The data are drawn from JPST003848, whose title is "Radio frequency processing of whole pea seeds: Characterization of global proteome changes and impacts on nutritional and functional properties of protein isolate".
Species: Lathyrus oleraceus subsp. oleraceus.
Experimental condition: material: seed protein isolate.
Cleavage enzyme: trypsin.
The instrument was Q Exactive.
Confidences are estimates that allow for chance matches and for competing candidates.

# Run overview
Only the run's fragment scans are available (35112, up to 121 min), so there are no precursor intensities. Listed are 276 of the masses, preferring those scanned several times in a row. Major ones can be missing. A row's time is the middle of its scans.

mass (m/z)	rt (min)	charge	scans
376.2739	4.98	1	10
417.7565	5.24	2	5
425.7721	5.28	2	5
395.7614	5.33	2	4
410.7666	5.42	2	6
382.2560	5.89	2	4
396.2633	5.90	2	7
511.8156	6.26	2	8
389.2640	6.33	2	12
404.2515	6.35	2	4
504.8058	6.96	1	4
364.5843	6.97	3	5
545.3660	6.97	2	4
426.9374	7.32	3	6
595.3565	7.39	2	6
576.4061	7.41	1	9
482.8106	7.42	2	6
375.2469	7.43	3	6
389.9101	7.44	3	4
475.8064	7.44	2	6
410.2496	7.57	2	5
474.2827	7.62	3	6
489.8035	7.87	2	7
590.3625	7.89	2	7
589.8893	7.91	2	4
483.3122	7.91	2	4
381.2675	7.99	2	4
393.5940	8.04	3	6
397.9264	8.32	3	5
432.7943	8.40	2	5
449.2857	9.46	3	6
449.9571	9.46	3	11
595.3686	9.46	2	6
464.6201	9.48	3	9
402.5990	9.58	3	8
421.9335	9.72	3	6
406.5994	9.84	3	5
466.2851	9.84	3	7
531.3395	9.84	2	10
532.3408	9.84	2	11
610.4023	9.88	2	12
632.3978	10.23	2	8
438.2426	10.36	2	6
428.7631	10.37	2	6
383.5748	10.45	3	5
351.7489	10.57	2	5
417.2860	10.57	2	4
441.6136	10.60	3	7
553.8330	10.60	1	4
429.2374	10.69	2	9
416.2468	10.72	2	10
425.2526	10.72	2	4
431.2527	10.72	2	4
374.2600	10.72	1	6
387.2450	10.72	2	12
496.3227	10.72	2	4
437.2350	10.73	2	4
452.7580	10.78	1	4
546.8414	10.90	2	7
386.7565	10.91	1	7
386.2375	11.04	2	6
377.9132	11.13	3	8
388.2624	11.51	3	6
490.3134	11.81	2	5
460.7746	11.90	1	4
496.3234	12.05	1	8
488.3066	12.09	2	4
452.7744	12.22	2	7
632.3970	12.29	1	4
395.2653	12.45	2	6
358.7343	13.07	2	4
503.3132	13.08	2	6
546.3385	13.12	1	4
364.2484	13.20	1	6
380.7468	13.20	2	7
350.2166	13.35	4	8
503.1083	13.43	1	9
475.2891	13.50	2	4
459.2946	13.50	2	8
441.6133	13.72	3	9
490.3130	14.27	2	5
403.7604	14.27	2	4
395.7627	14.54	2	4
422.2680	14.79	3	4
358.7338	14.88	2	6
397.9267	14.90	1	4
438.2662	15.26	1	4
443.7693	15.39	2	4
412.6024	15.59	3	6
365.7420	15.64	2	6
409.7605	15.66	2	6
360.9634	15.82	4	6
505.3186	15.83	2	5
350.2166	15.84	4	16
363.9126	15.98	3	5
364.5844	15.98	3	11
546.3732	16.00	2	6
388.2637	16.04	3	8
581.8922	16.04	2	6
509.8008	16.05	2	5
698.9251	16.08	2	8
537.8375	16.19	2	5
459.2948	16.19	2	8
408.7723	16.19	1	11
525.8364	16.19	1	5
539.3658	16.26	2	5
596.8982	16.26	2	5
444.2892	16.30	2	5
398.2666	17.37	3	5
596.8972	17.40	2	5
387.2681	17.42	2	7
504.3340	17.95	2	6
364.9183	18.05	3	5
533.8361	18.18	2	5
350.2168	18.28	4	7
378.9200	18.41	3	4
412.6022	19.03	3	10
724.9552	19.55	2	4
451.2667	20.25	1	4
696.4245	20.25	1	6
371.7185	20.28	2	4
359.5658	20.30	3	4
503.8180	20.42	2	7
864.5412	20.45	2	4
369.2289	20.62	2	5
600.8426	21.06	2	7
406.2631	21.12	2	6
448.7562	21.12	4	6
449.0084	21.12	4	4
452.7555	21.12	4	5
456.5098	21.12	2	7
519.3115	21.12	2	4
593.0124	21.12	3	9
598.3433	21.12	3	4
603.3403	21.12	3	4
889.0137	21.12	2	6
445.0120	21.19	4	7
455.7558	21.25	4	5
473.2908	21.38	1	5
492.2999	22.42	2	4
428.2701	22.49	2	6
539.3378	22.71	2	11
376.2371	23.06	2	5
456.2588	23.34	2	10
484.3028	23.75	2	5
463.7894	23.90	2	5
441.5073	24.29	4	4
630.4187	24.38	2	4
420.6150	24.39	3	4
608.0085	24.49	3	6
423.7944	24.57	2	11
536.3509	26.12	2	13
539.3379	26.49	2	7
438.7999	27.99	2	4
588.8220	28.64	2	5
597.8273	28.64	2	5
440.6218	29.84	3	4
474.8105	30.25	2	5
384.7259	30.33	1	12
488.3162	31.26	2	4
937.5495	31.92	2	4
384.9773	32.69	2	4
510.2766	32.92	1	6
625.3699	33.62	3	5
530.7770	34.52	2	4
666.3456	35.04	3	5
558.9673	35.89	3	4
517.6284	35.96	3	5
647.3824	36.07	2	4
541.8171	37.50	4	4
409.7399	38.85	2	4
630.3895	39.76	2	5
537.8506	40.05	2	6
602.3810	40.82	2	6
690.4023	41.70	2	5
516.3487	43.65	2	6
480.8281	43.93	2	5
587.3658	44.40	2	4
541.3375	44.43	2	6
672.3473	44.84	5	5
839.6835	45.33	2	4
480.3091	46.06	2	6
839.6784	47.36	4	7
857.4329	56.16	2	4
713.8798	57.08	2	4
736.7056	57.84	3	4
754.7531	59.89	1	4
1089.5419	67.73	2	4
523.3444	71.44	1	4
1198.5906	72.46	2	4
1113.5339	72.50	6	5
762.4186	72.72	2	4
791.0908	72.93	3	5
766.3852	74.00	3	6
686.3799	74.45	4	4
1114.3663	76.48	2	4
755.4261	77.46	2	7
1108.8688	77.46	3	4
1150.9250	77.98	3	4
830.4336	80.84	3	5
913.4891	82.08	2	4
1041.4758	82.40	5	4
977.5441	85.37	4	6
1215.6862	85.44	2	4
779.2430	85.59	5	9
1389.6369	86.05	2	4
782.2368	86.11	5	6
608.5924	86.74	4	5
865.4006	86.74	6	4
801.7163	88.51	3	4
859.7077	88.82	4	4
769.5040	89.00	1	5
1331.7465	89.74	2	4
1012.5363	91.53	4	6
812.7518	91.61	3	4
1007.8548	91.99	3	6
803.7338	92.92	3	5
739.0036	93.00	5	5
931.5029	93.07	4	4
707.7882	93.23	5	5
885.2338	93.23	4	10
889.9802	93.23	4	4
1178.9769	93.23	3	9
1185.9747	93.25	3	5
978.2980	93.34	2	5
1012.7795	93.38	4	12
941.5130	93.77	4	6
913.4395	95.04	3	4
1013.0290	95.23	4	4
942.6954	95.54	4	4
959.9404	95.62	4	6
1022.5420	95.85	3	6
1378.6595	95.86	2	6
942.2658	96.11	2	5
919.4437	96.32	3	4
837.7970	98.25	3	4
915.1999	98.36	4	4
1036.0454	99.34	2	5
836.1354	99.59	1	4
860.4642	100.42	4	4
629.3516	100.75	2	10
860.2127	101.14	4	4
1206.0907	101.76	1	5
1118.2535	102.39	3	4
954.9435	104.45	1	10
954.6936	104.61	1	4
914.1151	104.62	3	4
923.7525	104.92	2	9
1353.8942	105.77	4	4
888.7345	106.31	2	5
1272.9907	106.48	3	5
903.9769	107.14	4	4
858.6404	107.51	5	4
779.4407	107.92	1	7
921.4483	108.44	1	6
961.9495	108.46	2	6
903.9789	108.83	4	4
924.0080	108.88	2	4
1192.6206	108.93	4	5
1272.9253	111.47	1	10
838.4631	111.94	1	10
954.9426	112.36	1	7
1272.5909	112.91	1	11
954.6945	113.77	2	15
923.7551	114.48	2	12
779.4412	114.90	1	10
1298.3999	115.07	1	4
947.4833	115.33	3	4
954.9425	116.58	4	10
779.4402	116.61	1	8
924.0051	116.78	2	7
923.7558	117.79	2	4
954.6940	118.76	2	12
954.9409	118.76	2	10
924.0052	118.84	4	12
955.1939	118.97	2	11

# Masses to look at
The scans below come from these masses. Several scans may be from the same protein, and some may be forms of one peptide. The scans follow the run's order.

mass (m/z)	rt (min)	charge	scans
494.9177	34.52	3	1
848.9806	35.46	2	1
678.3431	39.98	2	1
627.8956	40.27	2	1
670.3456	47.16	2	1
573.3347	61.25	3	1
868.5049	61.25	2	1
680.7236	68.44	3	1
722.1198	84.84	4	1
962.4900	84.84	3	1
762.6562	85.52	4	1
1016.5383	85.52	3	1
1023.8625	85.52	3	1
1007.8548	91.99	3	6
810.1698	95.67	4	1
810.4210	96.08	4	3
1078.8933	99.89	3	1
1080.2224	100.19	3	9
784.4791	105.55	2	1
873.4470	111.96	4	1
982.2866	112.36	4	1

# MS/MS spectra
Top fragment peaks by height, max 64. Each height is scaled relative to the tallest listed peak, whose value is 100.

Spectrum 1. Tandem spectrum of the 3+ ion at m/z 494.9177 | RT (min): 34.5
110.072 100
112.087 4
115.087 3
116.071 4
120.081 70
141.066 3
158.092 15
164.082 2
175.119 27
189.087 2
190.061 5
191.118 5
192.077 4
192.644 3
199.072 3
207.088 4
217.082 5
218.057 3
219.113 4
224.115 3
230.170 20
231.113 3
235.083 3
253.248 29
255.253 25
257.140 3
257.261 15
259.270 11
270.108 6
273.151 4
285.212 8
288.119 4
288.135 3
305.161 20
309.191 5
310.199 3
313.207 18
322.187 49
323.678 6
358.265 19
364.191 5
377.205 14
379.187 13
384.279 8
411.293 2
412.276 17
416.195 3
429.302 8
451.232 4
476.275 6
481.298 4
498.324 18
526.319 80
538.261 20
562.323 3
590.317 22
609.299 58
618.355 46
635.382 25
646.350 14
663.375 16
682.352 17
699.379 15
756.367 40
Top candidate: (tmt)-M(ox)VNHFASEFR - 99%
From: Heat shock protein hsp70 (hsp70, Q40980)
Fragment annotation:
imm. H	110.072
imm. R-NH3	112.087
imm. F	120.081
y_1-NH3	158.092
y_1	175.119
internal SE-CO	189.087
internal FA-CO	191.118
internal SE-H2O	199.072
internal SE	217.082
internal FA	219.113
intact tag	230.170
internal ASE-H2O	270.108
internal ASE	288.119
y_2-NH3	305.161
y_2	322.187
b_4(2+)	364.191
b_1	377.205
b_2-CH4SO	412.276
y_3	451.232
b_2	476.275
b_3-CH4SO	526.319
y_4	538.261
a_3	562.323
b_3	590.317
y_5	609.299
b_4-CH4SO	663.375
y_6	756.367

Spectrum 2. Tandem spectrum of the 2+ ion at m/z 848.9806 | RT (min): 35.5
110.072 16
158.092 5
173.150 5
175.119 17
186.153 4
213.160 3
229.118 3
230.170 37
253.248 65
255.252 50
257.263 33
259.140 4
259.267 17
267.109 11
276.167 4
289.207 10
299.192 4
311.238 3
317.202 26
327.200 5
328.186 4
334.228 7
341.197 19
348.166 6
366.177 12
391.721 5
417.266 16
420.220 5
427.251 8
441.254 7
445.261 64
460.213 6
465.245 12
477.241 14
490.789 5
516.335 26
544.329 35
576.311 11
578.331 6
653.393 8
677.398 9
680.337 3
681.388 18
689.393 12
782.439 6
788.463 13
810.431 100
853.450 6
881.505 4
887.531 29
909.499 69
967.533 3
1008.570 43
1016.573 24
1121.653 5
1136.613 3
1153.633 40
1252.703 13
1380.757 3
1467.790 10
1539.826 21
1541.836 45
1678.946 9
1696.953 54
Top candidate: (tmt)-SQVHEVVLVGGSTR - 99%
From: Heat shock protein hsp70 (hsp70, Q40980)
Fragment annotation:
imm. H	110.072
y_1-NH3	158.092
y_1	175.119
internal VL	213.160
internal EV	229.118
intact tag	230.170
y_2-NH3	259.140
internal HE	267.109
y_2	276.167
a_1	289.207
b_1	317.202
internal LVGG	327.200
internal EVV	328.186
internal VHE-H2O	348.166
internal VHE	366.177
a_2	417.266
y_4	420.220
b_2-H2O	427.251
b_2	445.261
y_5-NH3	460.213
internal VHEV	465.245
y_5	477.241
a_3	516.335
b_3	544.329
y_6	576.311
a_4	653.393
b_4	681.388
y_7	689.393
a_5	782.439
y_8	788.463
b_5	810.431
a_6	881.505
y_9	887.531
b_6	909.499
b_7	1008.570
y_10	1016.573
b_8	1121.653
y_11-NH3	1136.613
y_11	1153.633
y_12	1252.703
y_13	1380.757
p	1696.953

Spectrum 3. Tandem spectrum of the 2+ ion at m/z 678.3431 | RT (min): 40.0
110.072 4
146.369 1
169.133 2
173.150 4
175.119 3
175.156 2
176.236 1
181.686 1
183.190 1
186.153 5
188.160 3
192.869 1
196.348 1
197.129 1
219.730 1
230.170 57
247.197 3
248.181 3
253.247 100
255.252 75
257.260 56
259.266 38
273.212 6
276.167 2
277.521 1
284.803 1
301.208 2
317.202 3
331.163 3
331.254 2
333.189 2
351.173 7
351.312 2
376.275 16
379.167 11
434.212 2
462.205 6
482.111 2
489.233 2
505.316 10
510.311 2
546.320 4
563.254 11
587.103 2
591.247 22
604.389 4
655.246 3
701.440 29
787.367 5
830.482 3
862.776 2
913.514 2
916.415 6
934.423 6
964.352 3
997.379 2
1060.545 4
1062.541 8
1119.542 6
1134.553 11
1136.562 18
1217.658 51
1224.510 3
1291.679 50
Top candidate: [+229.1629]-C[+45.9877]M[+15.9949]EPVEK[+229.1629] - 90%
From: Heat shock protein hsp70 (hsp70, Q40980)
Fragment annotation:
intact tag	230.170
a_1	351.173
y_1	376.275
b_1	379.167
b_2-CH4SO	462.205
y_2	505.316
b_3-CH4SO	591.247
y_3	604.389
b_3	655.246
y_4	701.440
b_5-CH4SO	787.367
y_5	830.482
y_6-CH4SO	913.514
b_6-CH4SO	916.415

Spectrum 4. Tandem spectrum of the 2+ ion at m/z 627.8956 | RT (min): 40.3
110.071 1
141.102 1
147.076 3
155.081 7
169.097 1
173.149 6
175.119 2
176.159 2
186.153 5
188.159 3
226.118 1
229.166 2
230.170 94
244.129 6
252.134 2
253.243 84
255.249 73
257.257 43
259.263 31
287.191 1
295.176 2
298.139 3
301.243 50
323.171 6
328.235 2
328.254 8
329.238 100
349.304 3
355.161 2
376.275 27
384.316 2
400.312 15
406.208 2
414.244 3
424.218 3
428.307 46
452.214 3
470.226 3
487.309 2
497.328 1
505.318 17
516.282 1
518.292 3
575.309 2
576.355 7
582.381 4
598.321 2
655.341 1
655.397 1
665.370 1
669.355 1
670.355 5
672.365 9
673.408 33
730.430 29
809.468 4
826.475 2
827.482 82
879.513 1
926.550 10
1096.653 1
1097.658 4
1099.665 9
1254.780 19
Top candidate: (tmt)-VVPGPAEK(tmt) - 99%
From: Heat shock protein hsp70 (hsp70, Q40980)
Fragment annotation:
internal PA-CO	141.102
internal PG	155.081
internal PA	169.097
internal GPA	226.118
intact tag	230.170
internal PGP	252.134
internal PAE	298.139
a_1	301.243
internal PGPA	323.171
b_1	329.238
internal GPAE	355.161
y_1	376.275
a_2	400.312
y_6(2+)	414.244
b_2	428.307
internal PGPAE	452.214
y_2-H2O	487.309
y_2	505.318
y_3	576.355
b_4	582.381
y_4-H2O	655.397
y_4	673.408
y_5	730.430
y_6-H2O	809.468
y_6	827.482
b_7	879.513
y_7	926.550
p	1254.780

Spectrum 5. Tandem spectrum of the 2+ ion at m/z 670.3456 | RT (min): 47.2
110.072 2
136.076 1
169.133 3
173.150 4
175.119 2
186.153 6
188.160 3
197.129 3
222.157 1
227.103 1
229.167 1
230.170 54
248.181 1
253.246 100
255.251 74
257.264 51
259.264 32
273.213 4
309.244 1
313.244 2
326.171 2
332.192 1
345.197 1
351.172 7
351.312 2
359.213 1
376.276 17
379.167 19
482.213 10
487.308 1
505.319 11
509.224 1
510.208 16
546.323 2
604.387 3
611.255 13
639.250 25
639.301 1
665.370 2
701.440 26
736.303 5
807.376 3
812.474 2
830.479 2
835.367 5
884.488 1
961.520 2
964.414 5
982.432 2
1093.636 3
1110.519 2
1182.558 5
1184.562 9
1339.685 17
Relative to scan 3, the neutral mass is about 16.00 Da lighter. The peaks in common include scan 3's b_1, y_1, y_2, y_3, y_4 and y_5. Moved by the same mass: scan 3's b_3 to 639.250.
Top candidate: [+229.1629]-C[+45.9877]MEPVEK[+229.1629] - 90%
From: Heat shock protein hsp70 (hsp70, Q40980)
Fragment annotation:
intact tag	230.170
internal EPV	326.171
a_1	351.172
y_1	376.276
b_1	379.167
a_2	482.213
y_2-H2O	487.308
y_2	505.319
b_2	510.208
y_3	604.387
a_3	611.255
b_3	639.250
y_4	701.440
b_4	736.303
a_5	807.376
y_5-H2O	812.474
y_5	830.479
b_5	835.367
y_6	961.520
b_6	964.414
p	1339.685

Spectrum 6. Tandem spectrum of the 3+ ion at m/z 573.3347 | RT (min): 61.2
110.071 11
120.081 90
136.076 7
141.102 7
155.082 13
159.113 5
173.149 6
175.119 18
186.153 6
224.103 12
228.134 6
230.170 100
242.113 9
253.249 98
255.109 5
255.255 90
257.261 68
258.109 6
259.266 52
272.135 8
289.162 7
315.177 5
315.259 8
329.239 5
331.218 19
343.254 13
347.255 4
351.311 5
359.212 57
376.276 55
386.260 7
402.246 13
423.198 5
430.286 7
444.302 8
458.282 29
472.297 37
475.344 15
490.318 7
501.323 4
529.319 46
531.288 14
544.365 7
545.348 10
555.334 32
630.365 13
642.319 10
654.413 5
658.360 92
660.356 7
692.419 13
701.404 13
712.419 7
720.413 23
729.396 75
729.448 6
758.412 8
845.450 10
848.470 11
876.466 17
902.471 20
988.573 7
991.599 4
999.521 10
Top candidate: (tmt)-EVAEAFLGQS(-h2o)VK(tmt) - 90%
From: Heat shock protein hsp70 (hsp70, Q40980)
Fragment annotation:
imm. F	120.081
intact tag	230.170
internal GQS(-h2o)	255.109
a_1	331.218
b_1	359.212
y_1	376.276
a_2	430.286
b_2	458.282
y_2	475.344
a_3	501.323
b_3	529.319
y_3	544.365
a_4	630.365
y_4-H2O	654.413
b_4	658.360
a_5	701.404
y_5-NH3	712.419
b_5	729.396
y_5	729.448
a_6	848.470
b_6	876.466

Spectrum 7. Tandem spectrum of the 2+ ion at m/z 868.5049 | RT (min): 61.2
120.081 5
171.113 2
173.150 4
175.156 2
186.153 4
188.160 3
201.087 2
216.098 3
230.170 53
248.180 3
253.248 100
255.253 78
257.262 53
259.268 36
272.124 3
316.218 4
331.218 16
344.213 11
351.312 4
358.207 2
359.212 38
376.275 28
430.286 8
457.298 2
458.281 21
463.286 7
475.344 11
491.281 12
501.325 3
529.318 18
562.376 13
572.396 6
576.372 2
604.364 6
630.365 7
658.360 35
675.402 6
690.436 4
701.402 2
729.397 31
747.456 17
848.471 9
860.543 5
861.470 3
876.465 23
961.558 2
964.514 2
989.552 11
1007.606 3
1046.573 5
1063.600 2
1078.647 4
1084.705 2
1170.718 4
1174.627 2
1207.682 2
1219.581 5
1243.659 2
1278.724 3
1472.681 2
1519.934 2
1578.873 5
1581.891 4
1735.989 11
Against scan 6, this peptide measures about 18.01 Da heavier. Shared peaks include scan 6's b_1, b_2, b_3, b_4, b_5, b_6, y_1 and y_2. Moved by the same mass: scan 6's y_3 to 562.376, y_5 to 747.456.
Top candidate: (tmt)-EVAEAFLGQSVK(tmt) - 99%
From: Heat shock protein hsp70 (hsp70, Q40980)
Fragment annotation:
imm. F	120.081
internal VA	171.113
internal AE	201.087
internal QS	216.098
intact tag	230.170
internal AEA	272.124
a_1	331.218
b_1	359.212
y_1	376.275
a_2	430.286
b_2	458.281
y_2	475.344
a_3	501.325
b_3	529.318
y_3	562.376
a_4	630.365
b_4	658.360
y_4	690.436
a_5	701.402
b_5	729.397
y_5	747.456
a_6	848.471
y_6	860.543
b_6	876.465
a_7	961.558
b_7	989.552
y_7	1007.606
b_8	1046.573
y_8	1078.647
b_9	1174.627
y_9	1207.682
b_10-H2O	1243.659
y_10	1278.724
p	1735.989
Further peaks fit a co-eluting peptide: (tmt)-NFLAGEEDNVISQVQRPVK(tmt) [z=3] - b_2 491.281, y_3 572.396, b_3 604.364, b_4 675.402, b_6 861.470, y_8 1170.718, b_9 1219.581

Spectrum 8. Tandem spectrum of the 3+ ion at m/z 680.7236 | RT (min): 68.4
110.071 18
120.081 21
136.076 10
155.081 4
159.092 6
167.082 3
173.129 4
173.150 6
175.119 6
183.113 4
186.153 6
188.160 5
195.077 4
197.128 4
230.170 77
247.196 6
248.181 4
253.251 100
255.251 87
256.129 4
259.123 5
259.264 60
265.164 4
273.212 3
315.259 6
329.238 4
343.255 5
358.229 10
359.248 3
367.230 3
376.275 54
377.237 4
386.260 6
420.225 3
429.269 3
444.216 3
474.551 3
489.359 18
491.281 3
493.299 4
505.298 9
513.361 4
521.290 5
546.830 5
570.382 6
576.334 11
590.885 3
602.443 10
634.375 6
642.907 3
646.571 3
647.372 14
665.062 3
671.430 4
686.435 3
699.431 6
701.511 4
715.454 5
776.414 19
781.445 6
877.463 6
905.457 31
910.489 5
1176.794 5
Top candidate: (tmt)-QFAAEEISSM(ox)VLIK(tmt) - 99%
From: a variant or close relative of Heat shock protein hsp70 (hsp70, Q40980)
Fragment annotation:
imm. F	120.081
intact tag	230.170
b_1	358.229
y_1-NH3	359.248
y_1	376.275
y_2	489.359
b_2	505.298
b_3	576.334
y_3	602.443
b_4	647.372
y_4	701.511
b_5	776.414
a_6	877.463
b_6	905.457

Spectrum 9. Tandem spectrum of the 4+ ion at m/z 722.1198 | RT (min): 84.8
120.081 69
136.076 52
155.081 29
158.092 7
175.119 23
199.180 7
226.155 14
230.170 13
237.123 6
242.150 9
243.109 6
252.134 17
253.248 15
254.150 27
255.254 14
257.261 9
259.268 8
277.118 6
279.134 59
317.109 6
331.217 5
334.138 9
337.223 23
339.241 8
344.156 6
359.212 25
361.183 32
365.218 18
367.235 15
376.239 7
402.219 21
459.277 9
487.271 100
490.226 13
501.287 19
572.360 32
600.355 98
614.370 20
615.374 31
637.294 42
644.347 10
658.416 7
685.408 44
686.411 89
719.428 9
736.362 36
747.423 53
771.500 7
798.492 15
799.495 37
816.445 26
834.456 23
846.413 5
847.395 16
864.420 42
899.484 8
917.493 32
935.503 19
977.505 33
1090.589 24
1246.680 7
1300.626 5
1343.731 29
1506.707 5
Top candidate: (tmt)-EQIFSTYSDNQPGVLIQVFEGER - 99%
From: Heat shock protein hsp70 (hsp70, Q40980)
Fragment annotation:
imm. F	120.081
imm. Y	136.076
internal PG	155.081
y_1-NH3	158.092
y_1	175.119
intact tag	230.170
internal QI	242.150
internal NQ	243.109
internal PGV	254.150
internal FE	277.118
internal SDN	317.109
a_1	331.217
internal FEG	334.138
y_3-NH3	344.156
b_1	359.212
y_3	361.183
internal PGVL	367.235
a_2	459.277
b_2	487.271
y_4	490.226
a_3	572.360
b_3	600.355
y_5	637.294
a_4	719.428
y_6	736.362
b_4	747.423
b_5-H2O	816.445
b_5	834.456
y_7-H2O	846.413
y_7-NH3	847.395
y_7	864.420
b_6-H2O	917.493
b_6	935.503
y_8	977.505
y_9	1090.589
y_11	1246.680
b_9	1300.626
y_12	1343.731

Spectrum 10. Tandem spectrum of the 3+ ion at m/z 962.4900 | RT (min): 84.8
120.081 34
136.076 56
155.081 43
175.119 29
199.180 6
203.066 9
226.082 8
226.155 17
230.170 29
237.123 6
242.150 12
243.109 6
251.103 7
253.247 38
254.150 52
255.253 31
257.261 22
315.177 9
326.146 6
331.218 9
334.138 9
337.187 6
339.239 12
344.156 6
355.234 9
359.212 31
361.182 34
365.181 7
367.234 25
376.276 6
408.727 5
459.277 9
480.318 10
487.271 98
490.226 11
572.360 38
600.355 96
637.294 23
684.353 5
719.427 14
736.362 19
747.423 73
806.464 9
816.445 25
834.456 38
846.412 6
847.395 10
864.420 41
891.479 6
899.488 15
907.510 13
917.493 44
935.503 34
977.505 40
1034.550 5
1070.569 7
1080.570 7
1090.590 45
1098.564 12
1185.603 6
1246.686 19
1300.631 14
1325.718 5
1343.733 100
Same neutral mass as scan 9, in a different charge state and at about the same time. Shared peaks include that scan's y_4, y_5, y_6, y_7, y_8, y_9, y_11 and y_12.
Top candidate: (tmt)-EQIFSTYSDNQPGVLIQVFEGER - 99%
From: Heat shock protein hsp70 (hsp70, Q40980)
Fragment annotation:
imm. F	120.081
imm. Y	136.076
internal PG	155.081
y_1	175.119
internal SD	203.066
intact tag	230.170
internal QI	242.150
internal NQ	243.109
internal YS	251.103
internal PGV	254.150
a_1	331.218
internal FEG	334.138
y_3-NH3	344.156
internal LIQ	355.234
b_1	359.212
y_3	361.182
internal PGVL	367.234
a_2	459.277
internal PGVLI	480.318
b_2	487.271
y_4	490.226
a_3	572.360
b_3	600.355
y_5	637.294
a_4	719.427
y_6	736.362
b_4	747.423
a_5	806.464
b_5-H2O	816.445
b_5	834.456
y_7-H2O	846.412
y_7-NH3	847.395
y_7	864.420
a_6	907.510
b_6-H2O	917.493
b_6	935.503
y_8	977.505
a_7	1070.569
y_9	1090.590
b_7	1098.564
b_8	1185.603
y_11	1246.686
b_9	1300.631
y_12-H2O	1325.718
y_12	1343.733

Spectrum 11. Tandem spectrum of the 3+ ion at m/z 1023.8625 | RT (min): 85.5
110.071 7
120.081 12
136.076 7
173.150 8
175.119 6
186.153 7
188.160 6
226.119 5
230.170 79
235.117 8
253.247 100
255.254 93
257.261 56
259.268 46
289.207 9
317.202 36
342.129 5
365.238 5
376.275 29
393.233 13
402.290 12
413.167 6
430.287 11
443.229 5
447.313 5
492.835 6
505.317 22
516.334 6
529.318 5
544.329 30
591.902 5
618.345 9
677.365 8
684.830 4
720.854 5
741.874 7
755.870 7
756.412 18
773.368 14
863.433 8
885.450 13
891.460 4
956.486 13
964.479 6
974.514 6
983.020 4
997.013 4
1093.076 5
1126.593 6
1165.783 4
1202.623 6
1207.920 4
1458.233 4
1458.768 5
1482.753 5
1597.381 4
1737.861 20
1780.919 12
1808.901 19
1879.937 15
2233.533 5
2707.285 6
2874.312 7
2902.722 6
Top candidate: not identified

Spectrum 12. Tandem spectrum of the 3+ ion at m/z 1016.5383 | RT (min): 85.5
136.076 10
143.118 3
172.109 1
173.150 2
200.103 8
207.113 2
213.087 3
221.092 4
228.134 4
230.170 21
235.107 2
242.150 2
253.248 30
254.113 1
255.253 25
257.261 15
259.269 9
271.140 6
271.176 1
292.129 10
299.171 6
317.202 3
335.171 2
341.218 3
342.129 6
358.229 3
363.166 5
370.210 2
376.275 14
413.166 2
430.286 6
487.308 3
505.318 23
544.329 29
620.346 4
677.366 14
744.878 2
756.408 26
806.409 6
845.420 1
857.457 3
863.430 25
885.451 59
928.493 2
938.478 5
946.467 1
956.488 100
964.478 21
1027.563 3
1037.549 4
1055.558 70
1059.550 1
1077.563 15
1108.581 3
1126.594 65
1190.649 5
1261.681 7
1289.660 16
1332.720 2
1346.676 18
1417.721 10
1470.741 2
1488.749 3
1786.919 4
Top candidate: (tmt)-SINPDEAVAYGAAVQAAILTGEGDEK(tmt) - 99%
From: Heat shock protein hsp70 (hsp70, Q40980)
Fragment annotation:
imm. Y	136.076
internal QA-CO	172.109
internal QA	200.103
internal AY-CO	207.113
internal PD	213.087
internal YG	221.092
internal IN	228.134
intact tag	230.170
internal AY	235.107
internal AVA	242.150
internal QAA	271.140
internal AYG	292.129
internal AVQ	299.171
b_1	317.202
internal PDE	342.129
internal AYGA	363.166
internal AAVQ	370.210
y_1	376.275
internal PDEA	413.166
b_2	430.286
y_2-H2O	487.308
y_2	505.318
b_3	544.329
y_3	620.346
y_4	677.366
b_5	756.408
y_5	806.409
y_6-H2O	845.420
a_6	857.457
y_6	863.430
b_6	885.451
a_7	928.493
b_7-H2O	938.478
y_7-H2O	946.467
b_7	956.488
y_7	964.478
a_8	1027.563
b_8-H2O	1037.549
b_8	1055.558
y_8-H2O	1059.550
y_8	1077.563
b_9-H2O	1108.581
b_9	1126.594
y_9	1190.649
y_10	1261.681
b_10	1289.660
y_11	1332.720
b_11	1346.676
b_12	1417.721
b_13-H2O	1470.741
b_13	1488.749
b_16	1786.919

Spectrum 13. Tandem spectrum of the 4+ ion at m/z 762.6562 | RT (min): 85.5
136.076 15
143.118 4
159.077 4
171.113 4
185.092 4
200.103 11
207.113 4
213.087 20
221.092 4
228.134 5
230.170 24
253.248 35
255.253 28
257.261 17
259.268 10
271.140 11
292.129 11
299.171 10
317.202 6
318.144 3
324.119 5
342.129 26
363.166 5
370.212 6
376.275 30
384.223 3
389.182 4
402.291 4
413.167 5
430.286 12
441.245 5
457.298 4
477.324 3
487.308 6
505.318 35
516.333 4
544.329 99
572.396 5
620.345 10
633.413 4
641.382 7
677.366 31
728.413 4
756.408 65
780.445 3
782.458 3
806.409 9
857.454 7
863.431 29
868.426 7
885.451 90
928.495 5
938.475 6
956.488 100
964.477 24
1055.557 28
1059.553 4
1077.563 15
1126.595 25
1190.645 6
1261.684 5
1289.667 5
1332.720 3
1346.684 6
Same neutral mass as scan 12, at another charge and at about the same time. Recurring here: that scan's y_4, y_5, y_6, y_7, y_8, y_9, y_10 and y_11.
Top candidate: (tmt)-SINPDEAVAYGAAVQAAILTGEGDEK(tmt) - 99%
From: Heat shock protein hsp70 (hsp70, Q40980)
Fragment annotation:
imm. Y	136.076
internal AV-CO	143.118
internal TG	159.077
internal AV	171.113
internal PD-CO	185.092
internal QA	200.103
internal PD	213.087
internal YG	221.092
internal IN	228.134
intact tag	230.170
internal QAA	271.140
internal AYG	292.129
internal AVQ	299.171
b_1	317.202
internal PDE-H2O	324.119
internal PDE	342.129
internal AYGA	363.166
y_1	376.275
internal QAAI	384.223
a_2	402.291
internal PDEA	413.167
b_2	430.286
y_2-H2O	487.308
y_2	505.318
a_3	516.333
b_3	544.329
y_3	620.345
b_4	641.382
y_4	677.366
a_5	728.413
b_5	756.408
y_5	806.409
a_6	857.454
y_6	863.431
b_6-NH3	868.426
b_6	885.451
a_7	928.495
b_7-H2O	938.475
b_7	956.488
y_7	964.477
b_8	1055.557
y_8-H2O	1059.553
y_8	1077.563
b_9	1126.595
y_9	1190.645
y_10	1261.684
b_10	1289.667
y_11	1332.720
b_11	1346.684

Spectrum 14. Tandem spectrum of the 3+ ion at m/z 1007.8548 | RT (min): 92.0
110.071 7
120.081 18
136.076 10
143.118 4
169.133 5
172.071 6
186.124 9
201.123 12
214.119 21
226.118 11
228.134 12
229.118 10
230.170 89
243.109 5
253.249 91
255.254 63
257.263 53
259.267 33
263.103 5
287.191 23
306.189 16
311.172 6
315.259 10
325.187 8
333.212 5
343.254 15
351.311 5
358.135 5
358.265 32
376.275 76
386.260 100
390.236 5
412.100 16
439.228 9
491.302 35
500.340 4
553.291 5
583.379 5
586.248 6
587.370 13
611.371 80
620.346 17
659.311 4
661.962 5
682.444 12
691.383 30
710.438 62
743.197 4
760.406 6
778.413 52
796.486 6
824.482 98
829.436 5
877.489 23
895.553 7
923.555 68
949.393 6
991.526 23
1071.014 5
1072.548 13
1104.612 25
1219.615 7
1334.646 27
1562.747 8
Top candidate: [+229.1629]-GVPQVNVC[+45.9877]FDIDANGILNVSAEDK[+229.1629] - 90%
From: Heat shock protein hsp70 (hsp70, Q40980)
Fragment annotation:
imm. F	120.081
internal NG	172.071
internal VN-CO	186.124
internal DI-CO	201.123
internal VN	214.119
internal PQ	226.118
internal QV	228.134
internal DI	229.118
intact tag	230.170
internal ANG	243.109
internal FD	263.103
b_1	287.191
internal VPQ	325.187
internal DANG	358.135
a_2	358.265
y_1	376.275
b_2	386.260
internal C[+45.9877]FD	412.100
internal PQVN	439.228
y_2	491.302
a_4	583.379
b_4	611.371
y_3	620.346
a_5	682.444
y_4	691.383
b_5	710.438
y_5-H2O	760.406
y_5	778.413
a_6	796.486
b_6	824.482
y_6	877.489
a_7	895.553
b_7	923.555
y_7	991.526
b_8	1072.548
y_8	1104.612
b_9	1219.615
b_10	1334.646
b_12	1562.747

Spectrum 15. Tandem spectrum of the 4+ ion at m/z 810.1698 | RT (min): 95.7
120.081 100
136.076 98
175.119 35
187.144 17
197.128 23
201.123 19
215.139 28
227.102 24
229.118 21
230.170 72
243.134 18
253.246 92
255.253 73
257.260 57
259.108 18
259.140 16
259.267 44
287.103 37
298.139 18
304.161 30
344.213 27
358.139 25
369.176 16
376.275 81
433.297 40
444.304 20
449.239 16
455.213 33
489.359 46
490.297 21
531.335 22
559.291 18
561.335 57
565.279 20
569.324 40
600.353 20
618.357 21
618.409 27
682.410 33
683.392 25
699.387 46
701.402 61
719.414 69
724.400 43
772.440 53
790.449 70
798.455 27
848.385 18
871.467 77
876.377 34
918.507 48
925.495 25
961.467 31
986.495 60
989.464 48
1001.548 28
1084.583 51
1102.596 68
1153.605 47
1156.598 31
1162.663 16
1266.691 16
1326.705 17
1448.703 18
Top candidate: (tmt)-TLSSTAQTTIEIDSLFEGIDFYSPITR selected as M+3 - 90%
From: a variant or close relative of Heat shock protein hsp70 (hsp70, Q40980)
Fragment annotation:
imm. F	120.081
imm. Y	136.076
y_1	175.119
intact tag	230.170
y_2-NH3	259.140
b_2	444.304
b_3	531.335
b_4-H2O	600.353
b_5-H2O	701.402
b_5	719.414
b_6-H2O	772.440
b_6	790.449
b_7	918.507
b_8-H2O	1001.548
b_9-H2O	1102.596

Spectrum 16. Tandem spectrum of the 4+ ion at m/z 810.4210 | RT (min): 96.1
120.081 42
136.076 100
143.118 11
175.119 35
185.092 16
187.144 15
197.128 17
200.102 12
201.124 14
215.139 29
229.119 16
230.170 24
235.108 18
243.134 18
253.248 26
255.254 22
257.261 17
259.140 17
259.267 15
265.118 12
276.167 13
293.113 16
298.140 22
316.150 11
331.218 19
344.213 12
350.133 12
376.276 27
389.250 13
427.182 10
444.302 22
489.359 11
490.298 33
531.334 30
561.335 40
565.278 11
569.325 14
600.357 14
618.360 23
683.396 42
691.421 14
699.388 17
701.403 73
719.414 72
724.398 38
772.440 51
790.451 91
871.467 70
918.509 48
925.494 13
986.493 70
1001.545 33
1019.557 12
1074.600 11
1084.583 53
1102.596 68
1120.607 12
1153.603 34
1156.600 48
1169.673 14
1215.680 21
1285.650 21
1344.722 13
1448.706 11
Top candidate: (tmt)-TLSSTAQTTIEIDSLYEGIDFYATITR - 99%
From: Heat shock protein hsp70 (hsp70, Q40980)
Fragment annotation:
imm. F	120.081
imm. Y	136.076
y_1	175.119
internal TI-CO	187.144
internal TI-H2O	197.128
internal AQ	200.102
internal LS	201.124
internal TI	215.139
internal ID	229.119
intact tag	230.170
internal YA	235.108
internal IE	243.134
y_2-NH3	259.140
internal YE-CO	265.118
y_2	276.167
internal YE	293.113
internal IDS-H2O	298.140
internal IDS	316.150
b_1	331.218
internal YEG	350.133
y_3	389.250
b_2	444.302
y_4	490.298
b_3	531.334
y_5	561.335
b_4-H2O	600.357
b_4	618.360
a_5	691.421
b_5-H2O	701.403
b_5	719.414
y_6	724.398
b_6-H2O	772.440
b_6	790.451
y_7	871.467
b_7	918.509
y_8	986.493
b_8-H2O	1001.545
b_8	1019.557
b_9-H2O	1102.596
b_9	1120.607
y_10	1156.600
b_10-H2O	1215.680
y_11	1285.650
b_11-H2O	1344.722
y_12	1448.706

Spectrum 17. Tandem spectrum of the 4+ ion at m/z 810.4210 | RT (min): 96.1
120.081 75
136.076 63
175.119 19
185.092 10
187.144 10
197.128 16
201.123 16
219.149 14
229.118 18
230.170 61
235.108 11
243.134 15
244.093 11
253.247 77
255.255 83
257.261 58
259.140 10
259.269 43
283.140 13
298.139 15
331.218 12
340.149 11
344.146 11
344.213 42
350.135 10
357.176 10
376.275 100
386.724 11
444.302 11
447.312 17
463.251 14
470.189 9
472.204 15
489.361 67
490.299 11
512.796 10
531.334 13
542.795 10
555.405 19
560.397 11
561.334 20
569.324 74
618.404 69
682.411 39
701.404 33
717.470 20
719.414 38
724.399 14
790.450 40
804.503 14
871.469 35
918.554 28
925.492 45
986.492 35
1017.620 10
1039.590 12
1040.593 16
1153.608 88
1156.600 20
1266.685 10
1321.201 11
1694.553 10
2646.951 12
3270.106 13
Same precursor as scan 16 and at about the same time. The peaks in common include that scan's b_6, y_1, y_4, y_5, y_6, y_7, y_8 and y_10.
Top candidate: (tmt)-TLSSTAQTTIEIDSLYEGIDFYATITR - 90%
From: Heat shock protein hsp70 (hsp70, Q40980)
Fragment annotation:
imm. F	120.081
imm. Y	136.076
y_1	175.119
intact tag	230.170
y_2-NH3	259.140
b_1	331.218
internal YEG	350.135
b_2	444.302
y_4	490.299
b_3	531.334
y_5	561.334
b_5-H2O	701.404
b_5	719.414
y_6	724.399
b_6	790.450
y_7	871.469
y_8	986.492
y_10	1156.600

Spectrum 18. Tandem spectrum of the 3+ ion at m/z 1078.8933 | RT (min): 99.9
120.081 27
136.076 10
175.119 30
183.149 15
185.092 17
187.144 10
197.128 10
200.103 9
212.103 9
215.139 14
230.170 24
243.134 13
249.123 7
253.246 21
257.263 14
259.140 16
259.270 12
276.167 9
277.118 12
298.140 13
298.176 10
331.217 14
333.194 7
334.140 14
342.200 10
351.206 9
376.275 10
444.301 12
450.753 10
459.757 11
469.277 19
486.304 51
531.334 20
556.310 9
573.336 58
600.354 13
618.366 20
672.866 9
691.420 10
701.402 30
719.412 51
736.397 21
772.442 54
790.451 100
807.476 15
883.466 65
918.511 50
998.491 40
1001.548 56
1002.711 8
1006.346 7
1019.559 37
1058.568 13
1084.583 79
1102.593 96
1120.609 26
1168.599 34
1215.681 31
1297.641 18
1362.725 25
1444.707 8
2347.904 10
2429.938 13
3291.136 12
Top candidate: (tmt)-TLSSTAQTTIEIDSLFEGIDFYSPITR - 99%
From: a variant or close relative of Heat shock protein hsp70 (hsp70, Q40980)
Fragment annotation:
imm. F	120.081
imm. Y	136.076
y_1	175.119
internal SP	185.092
internal TI-CO	187.144
internal TI-H2O	197.128
internal AQ	200.103
internal TI	215.139
intact tag	230.170
internal IE	243.134
internal FE-CO	249.123
y_2-NH3	259.140
y_2	276.167
internal FE	277.118
internal SPI	298.176
b_1	331.217
internal FEG	334.140
b_2	444.301
y_4-NH3	469.277
y_4	486.304
b_3	531.334
y_5-NH3	556.310
y_5	573.336
b_4-H2O	600.354
b_4	618.366
a_5	691.420
b_5-H2O	701.402
b_5	719.412
y_6	736.397
b_6-H2O	772.442
b_6	790.451
y_7	883.466
b_7	918.511
y_8	998.491
b_8-H2O	1001.548
b_8	1019.559
b_9-H2O	1102.593
b_9	1120.609
y_10	1168.599
b_10-H2O	1215.681
y_11	1297.641
b_11	1362.725
y_12	1444.707

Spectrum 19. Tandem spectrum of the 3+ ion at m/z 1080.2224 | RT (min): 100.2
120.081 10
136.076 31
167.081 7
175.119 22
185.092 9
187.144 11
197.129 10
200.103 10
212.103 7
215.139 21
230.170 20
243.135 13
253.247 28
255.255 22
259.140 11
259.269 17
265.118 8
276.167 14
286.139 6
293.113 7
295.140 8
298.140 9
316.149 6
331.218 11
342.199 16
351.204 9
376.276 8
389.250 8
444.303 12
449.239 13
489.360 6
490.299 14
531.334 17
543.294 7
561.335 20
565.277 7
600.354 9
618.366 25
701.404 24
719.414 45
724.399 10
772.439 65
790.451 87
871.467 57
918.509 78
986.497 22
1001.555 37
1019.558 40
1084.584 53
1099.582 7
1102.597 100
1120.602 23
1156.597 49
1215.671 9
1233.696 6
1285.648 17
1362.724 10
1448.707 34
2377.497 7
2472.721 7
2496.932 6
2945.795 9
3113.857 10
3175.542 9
Same neutral mass as scan 16, in a different charge state, but 4 min later. The peaks in common include scan 16's y_4, y_5, y_6, y_7, y_8, y_10, y_11 and y_12.
Top candidate: (tmt)-TLSSTAQTTIEIDSLYEGIDFYATITR - 99%
From: Heat shock protein hsp70 (hsp70, Q40980)
Fragment annotation:
imm. F	120.081
imm. Y	136.076
y_1	175.119
internal TI-CO	187.144
internal TI-H2O	197.129
internal AQ	200.103
internal TI	215.139
intact tag	230.170
internal IE	243.135
y_2-NH3	259.140
internal YE-CO	265.118
y_2	276.167
internal GID	286.139
internal YE	293.113
internal IDS-H2O	298.140
internal IDS	316.149
b_1	331.218
y_3	389.250
b_2	444.303
internal YATI	449.239
y_4	490.299
b_3	531.334
y_5	561.335
b_4-H2O	600.354
b_4	618.366
b_5-H2O	701.404
b_5	719.414
y_6	724.399
b_6-H2O	772.439
b_6	790.451
y_7	871.467
b_7	918.509
y_8	986.497
b_8-H2O	1001.555
b_8	1019.558
y_9	1099.582
b_9-H2O	1102.597
b_9	1120.602
y_10	1156.597
b_10-H2O	1215.671
b_10	1233.696
y_11	1285.648
b_11	1362.724
y_12	1448.707

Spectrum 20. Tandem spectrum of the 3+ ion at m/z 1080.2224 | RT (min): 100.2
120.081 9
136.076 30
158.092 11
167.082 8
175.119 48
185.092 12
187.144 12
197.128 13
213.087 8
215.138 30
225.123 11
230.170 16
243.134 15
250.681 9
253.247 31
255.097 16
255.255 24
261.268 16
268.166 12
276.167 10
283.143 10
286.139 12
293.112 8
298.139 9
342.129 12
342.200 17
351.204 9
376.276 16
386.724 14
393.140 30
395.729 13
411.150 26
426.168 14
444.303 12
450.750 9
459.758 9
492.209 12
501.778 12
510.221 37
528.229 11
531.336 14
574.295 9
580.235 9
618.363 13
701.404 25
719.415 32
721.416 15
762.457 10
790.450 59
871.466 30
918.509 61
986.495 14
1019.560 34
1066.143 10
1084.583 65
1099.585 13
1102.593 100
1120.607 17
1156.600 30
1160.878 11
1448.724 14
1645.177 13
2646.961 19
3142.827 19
The same precursor as scan 19 and at about the same time. Recurring here: that scan's b_9, y_1, y_2, y_7, y_8, y_9, y_10 and y_12.
Top candidate: (tmt)-TLSSTAQTTIEIDSLYEGIDFYATITR - 99%
From: Heat shock protein hsp70 (hsp70, Q40980)
Fragment annotation:
imm. F	120.081
imm. Y	136.076
y_1-NH3	158.092
y_1	175.119
internal TI-CO	187.144
internal TI-H2O	197.128
internal TI	215.138
internal IE-H2O	225.123
intact tag	230.170
internal IE	243.134
y_2	276.167
internal GID	286.139
internal YE	293.112
internal DFY	426.168
b_2	444.303
b_3	531.336
b_4	618.363
b_5-H2O	701.404
b_5	719.415
a_6	762.457
b_6	790.450
y_7	871.466
b_7	918.509
y_8	986.495
b_8	1019.560
y_9	1099.585
b_9-H2O	1102.593
b_9	1120.607
y_10	1156.600
y_12	1448.724

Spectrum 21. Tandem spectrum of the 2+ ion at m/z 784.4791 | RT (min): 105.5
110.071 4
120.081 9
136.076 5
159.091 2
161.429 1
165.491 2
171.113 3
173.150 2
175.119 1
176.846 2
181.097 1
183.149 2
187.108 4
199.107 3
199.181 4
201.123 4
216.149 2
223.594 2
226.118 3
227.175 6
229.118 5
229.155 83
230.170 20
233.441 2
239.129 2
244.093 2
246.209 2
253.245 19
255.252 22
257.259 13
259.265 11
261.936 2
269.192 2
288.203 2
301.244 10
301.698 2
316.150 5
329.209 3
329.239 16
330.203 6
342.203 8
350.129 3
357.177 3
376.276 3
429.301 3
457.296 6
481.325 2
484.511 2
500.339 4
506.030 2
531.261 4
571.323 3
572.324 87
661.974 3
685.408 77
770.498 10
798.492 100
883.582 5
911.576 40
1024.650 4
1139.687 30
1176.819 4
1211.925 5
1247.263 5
Top candidate: (tmt)-VQDLLLLDVTPL - 99%
From: Heat shock protein hsp70 (hsp70, Q40980)
Fragment annotation:
internal TP-CO	171.113
internal TP-H2O	181.097
internal TP	199.107
internal LL-CO	199.181
internal VT	201.123
internal LL	227.175
internal DL	229.118
y_2	229.155
intact tag	230.170
internal QD	244.093
a_1	301.244
internal DVT	316.150
b_1	329.239
y_3	330.203
internal DLL	342.203
internal QDL	357.177
a_2	429.301
b_2	457.296
b_3	572.324
b_4	685.408
a_5	770.498
b_5	798.492
a_6	883.582
b_6	911.576
b_8	1139.687

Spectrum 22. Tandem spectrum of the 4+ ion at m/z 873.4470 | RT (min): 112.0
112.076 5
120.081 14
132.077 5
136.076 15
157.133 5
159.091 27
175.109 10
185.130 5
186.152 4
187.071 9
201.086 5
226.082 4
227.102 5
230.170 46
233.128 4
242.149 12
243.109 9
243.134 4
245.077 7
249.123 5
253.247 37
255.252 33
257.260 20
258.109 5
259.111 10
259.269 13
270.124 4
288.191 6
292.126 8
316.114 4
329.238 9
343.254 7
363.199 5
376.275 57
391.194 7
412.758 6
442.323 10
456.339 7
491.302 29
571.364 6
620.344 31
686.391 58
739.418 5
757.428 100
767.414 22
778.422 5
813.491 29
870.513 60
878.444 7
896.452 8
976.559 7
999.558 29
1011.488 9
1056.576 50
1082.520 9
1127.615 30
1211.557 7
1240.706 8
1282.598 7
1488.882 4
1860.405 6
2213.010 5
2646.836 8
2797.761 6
Top candidate: (tmt)-VIEDAIEGAIQWLDANQLAEADEFEDK(tmt) - 99%
From: a variant or close relative of Heat shock protein hsp70 (hsp70, Q40980)
Fragment annotation:
imm. F	120.081
internal AI-CO	157.133
imm. W	159.091
internal AI	185.130
internal DA	187.071
internal AE	201.086
intact tag	230.170
internal IQ	242.149
internal NQ	243.109
internal IE	243.134
internal ED	245.077
internal EGA	258.109
internal EDA	316.114
b_1	329.238
y_1	376.275
b_2	442.323
y_2	491.302
b_3	571.364
y_3	620.344
b_4	686.391
b_5-H2O	739.418
b_5	757.428
y_4	767.414
b_6	870.513
y_5-H2O	878.444
y_5	896.452
b_7	999.558
y_6	1011.488
b_8	1056.576
y_7	1082.520
b_9	1127.615
y_8	1211.557
b_10	1240.706
y_9	1282.598

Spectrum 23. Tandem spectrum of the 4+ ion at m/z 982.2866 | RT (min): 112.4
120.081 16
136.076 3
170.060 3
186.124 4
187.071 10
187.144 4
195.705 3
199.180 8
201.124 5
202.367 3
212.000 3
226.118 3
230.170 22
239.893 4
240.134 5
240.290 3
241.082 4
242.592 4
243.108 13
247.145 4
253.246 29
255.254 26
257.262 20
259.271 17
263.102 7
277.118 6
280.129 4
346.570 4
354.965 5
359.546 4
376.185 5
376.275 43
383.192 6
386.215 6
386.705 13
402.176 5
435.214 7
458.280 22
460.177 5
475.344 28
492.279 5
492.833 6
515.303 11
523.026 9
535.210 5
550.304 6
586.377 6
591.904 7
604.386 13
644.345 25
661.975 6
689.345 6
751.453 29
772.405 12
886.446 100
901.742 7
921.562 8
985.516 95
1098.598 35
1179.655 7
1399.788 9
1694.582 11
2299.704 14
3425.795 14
Top candidate: (tmt)-K(succ)GEQNVLIFDLGGGTFDVSLLTIEEGIFEVK(tmt) - 40%; or something else - 60%
From: Heat shock protein hsp70 (hsp70, Q40980), if the peptide is right
Fragment annotation:
imm. F	120.081
internal GE	187.071
internal SL	201.124
intact tag	230.170
internal QN	243.108
internal FD	263.102
internal FE	277.118
internal IFD	376.185
y_1	376.275
b_4(2+)	386.705
b_5-NH3(2+)	435.214
b_1	458.280
y_2	475.344
b_2	515.303
y_3-H2O	586.377
y_3	604.386
b_3	644.345
y_4	751.453
b_4	772.405
b_5	886.446
y_6	921.562
b_6	985.516
b_7	1098.598
y_8	1179.655

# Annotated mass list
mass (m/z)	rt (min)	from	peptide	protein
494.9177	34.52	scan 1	(tmt)-M(ox)VNHFASEFR	hsp70
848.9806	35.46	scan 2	(tmt)-SQVHEVVLVGGSTR	hsp70
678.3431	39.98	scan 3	[+229.1629]-C[+45.9877]M[+15.9949]EPVEK[+229.1629]	hsp70
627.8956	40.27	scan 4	(tmt)-VVPGPAEK(tmt)	hsp70
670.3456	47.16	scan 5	[+229.1629]-C[+45.9877]MEPVEK[+229.1629]	hsp70
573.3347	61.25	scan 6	(tmt)-EVAEAFLGQS(-h2o)VK(tmt)	hsp70
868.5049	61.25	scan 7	(tmt)-EVAEAFLGQSVK(tmt)	hsp70
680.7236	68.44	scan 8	(tmt)-QFAAEEISSM(ox)VLIK(tmt)	a variant or close relative of hsp70
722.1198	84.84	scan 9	(tmt)-EQIFSTYSDNQPGVLIQVFEGER	hsp70
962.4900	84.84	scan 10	(tmt)-EQIFSTYSDNQPGVLIQVFEGER	hsp70
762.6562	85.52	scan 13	(tmt)-SINPDEAVAYGAAVQAAILTGEGDEK(tmt)	hsp70
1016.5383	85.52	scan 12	(tmt)-SINPDEAVAYGAAVQAAILTGEGDEK(tmt)	hsp70
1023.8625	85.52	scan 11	unassigned	-
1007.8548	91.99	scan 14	[+229.1629]-GVPQVNVC[+45.9877]FDIDANGILNVSAEDK[+229.1629]	hsp70
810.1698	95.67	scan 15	(tmt)-TLSSTAQTTIEIDSLFEGIDFYSPITR selected as M+3	a variant or close relative of hsp70
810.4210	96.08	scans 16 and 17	(tmt)-TLSSTAQTTIEIDSLYEGIDFYATITR	hsp70
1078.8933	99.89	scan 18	(tmt)-TLSSTAQTTIEIDSLFEGIDFYSPITR	a variant or close relative of hsp70
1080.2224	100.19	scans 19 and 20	(tmt)-TLSSTAQTTIEIDSLYEGIDFYATITR	hsp70
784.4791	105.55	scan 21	(tmt)-VQDLLLLDVTPL	hsp70
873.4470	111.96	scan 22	(tmt)-VIEDAIEGAIQWLDANQLAEADEFEDK(tmt)	a variant or close relative of hsp70
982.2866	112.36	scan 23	(tmt)-K(succ)GEQNVLIFDLGGGTFDVSLLTIEEGIFEVK(tmt) (only a guess)	hsp70, if the peptide is right

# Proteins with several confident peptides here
- Scans 1, 2, 3, 4, 5, 6, 7, 8, 9, 10, 12, 13, 14, 15, 16, 17, 18, 19, 20, 21 and 22: 13 peptides of Heat shock protein hsp70 (hsp70, Q40980) or of its close relatives. Scan 23 may belong here too.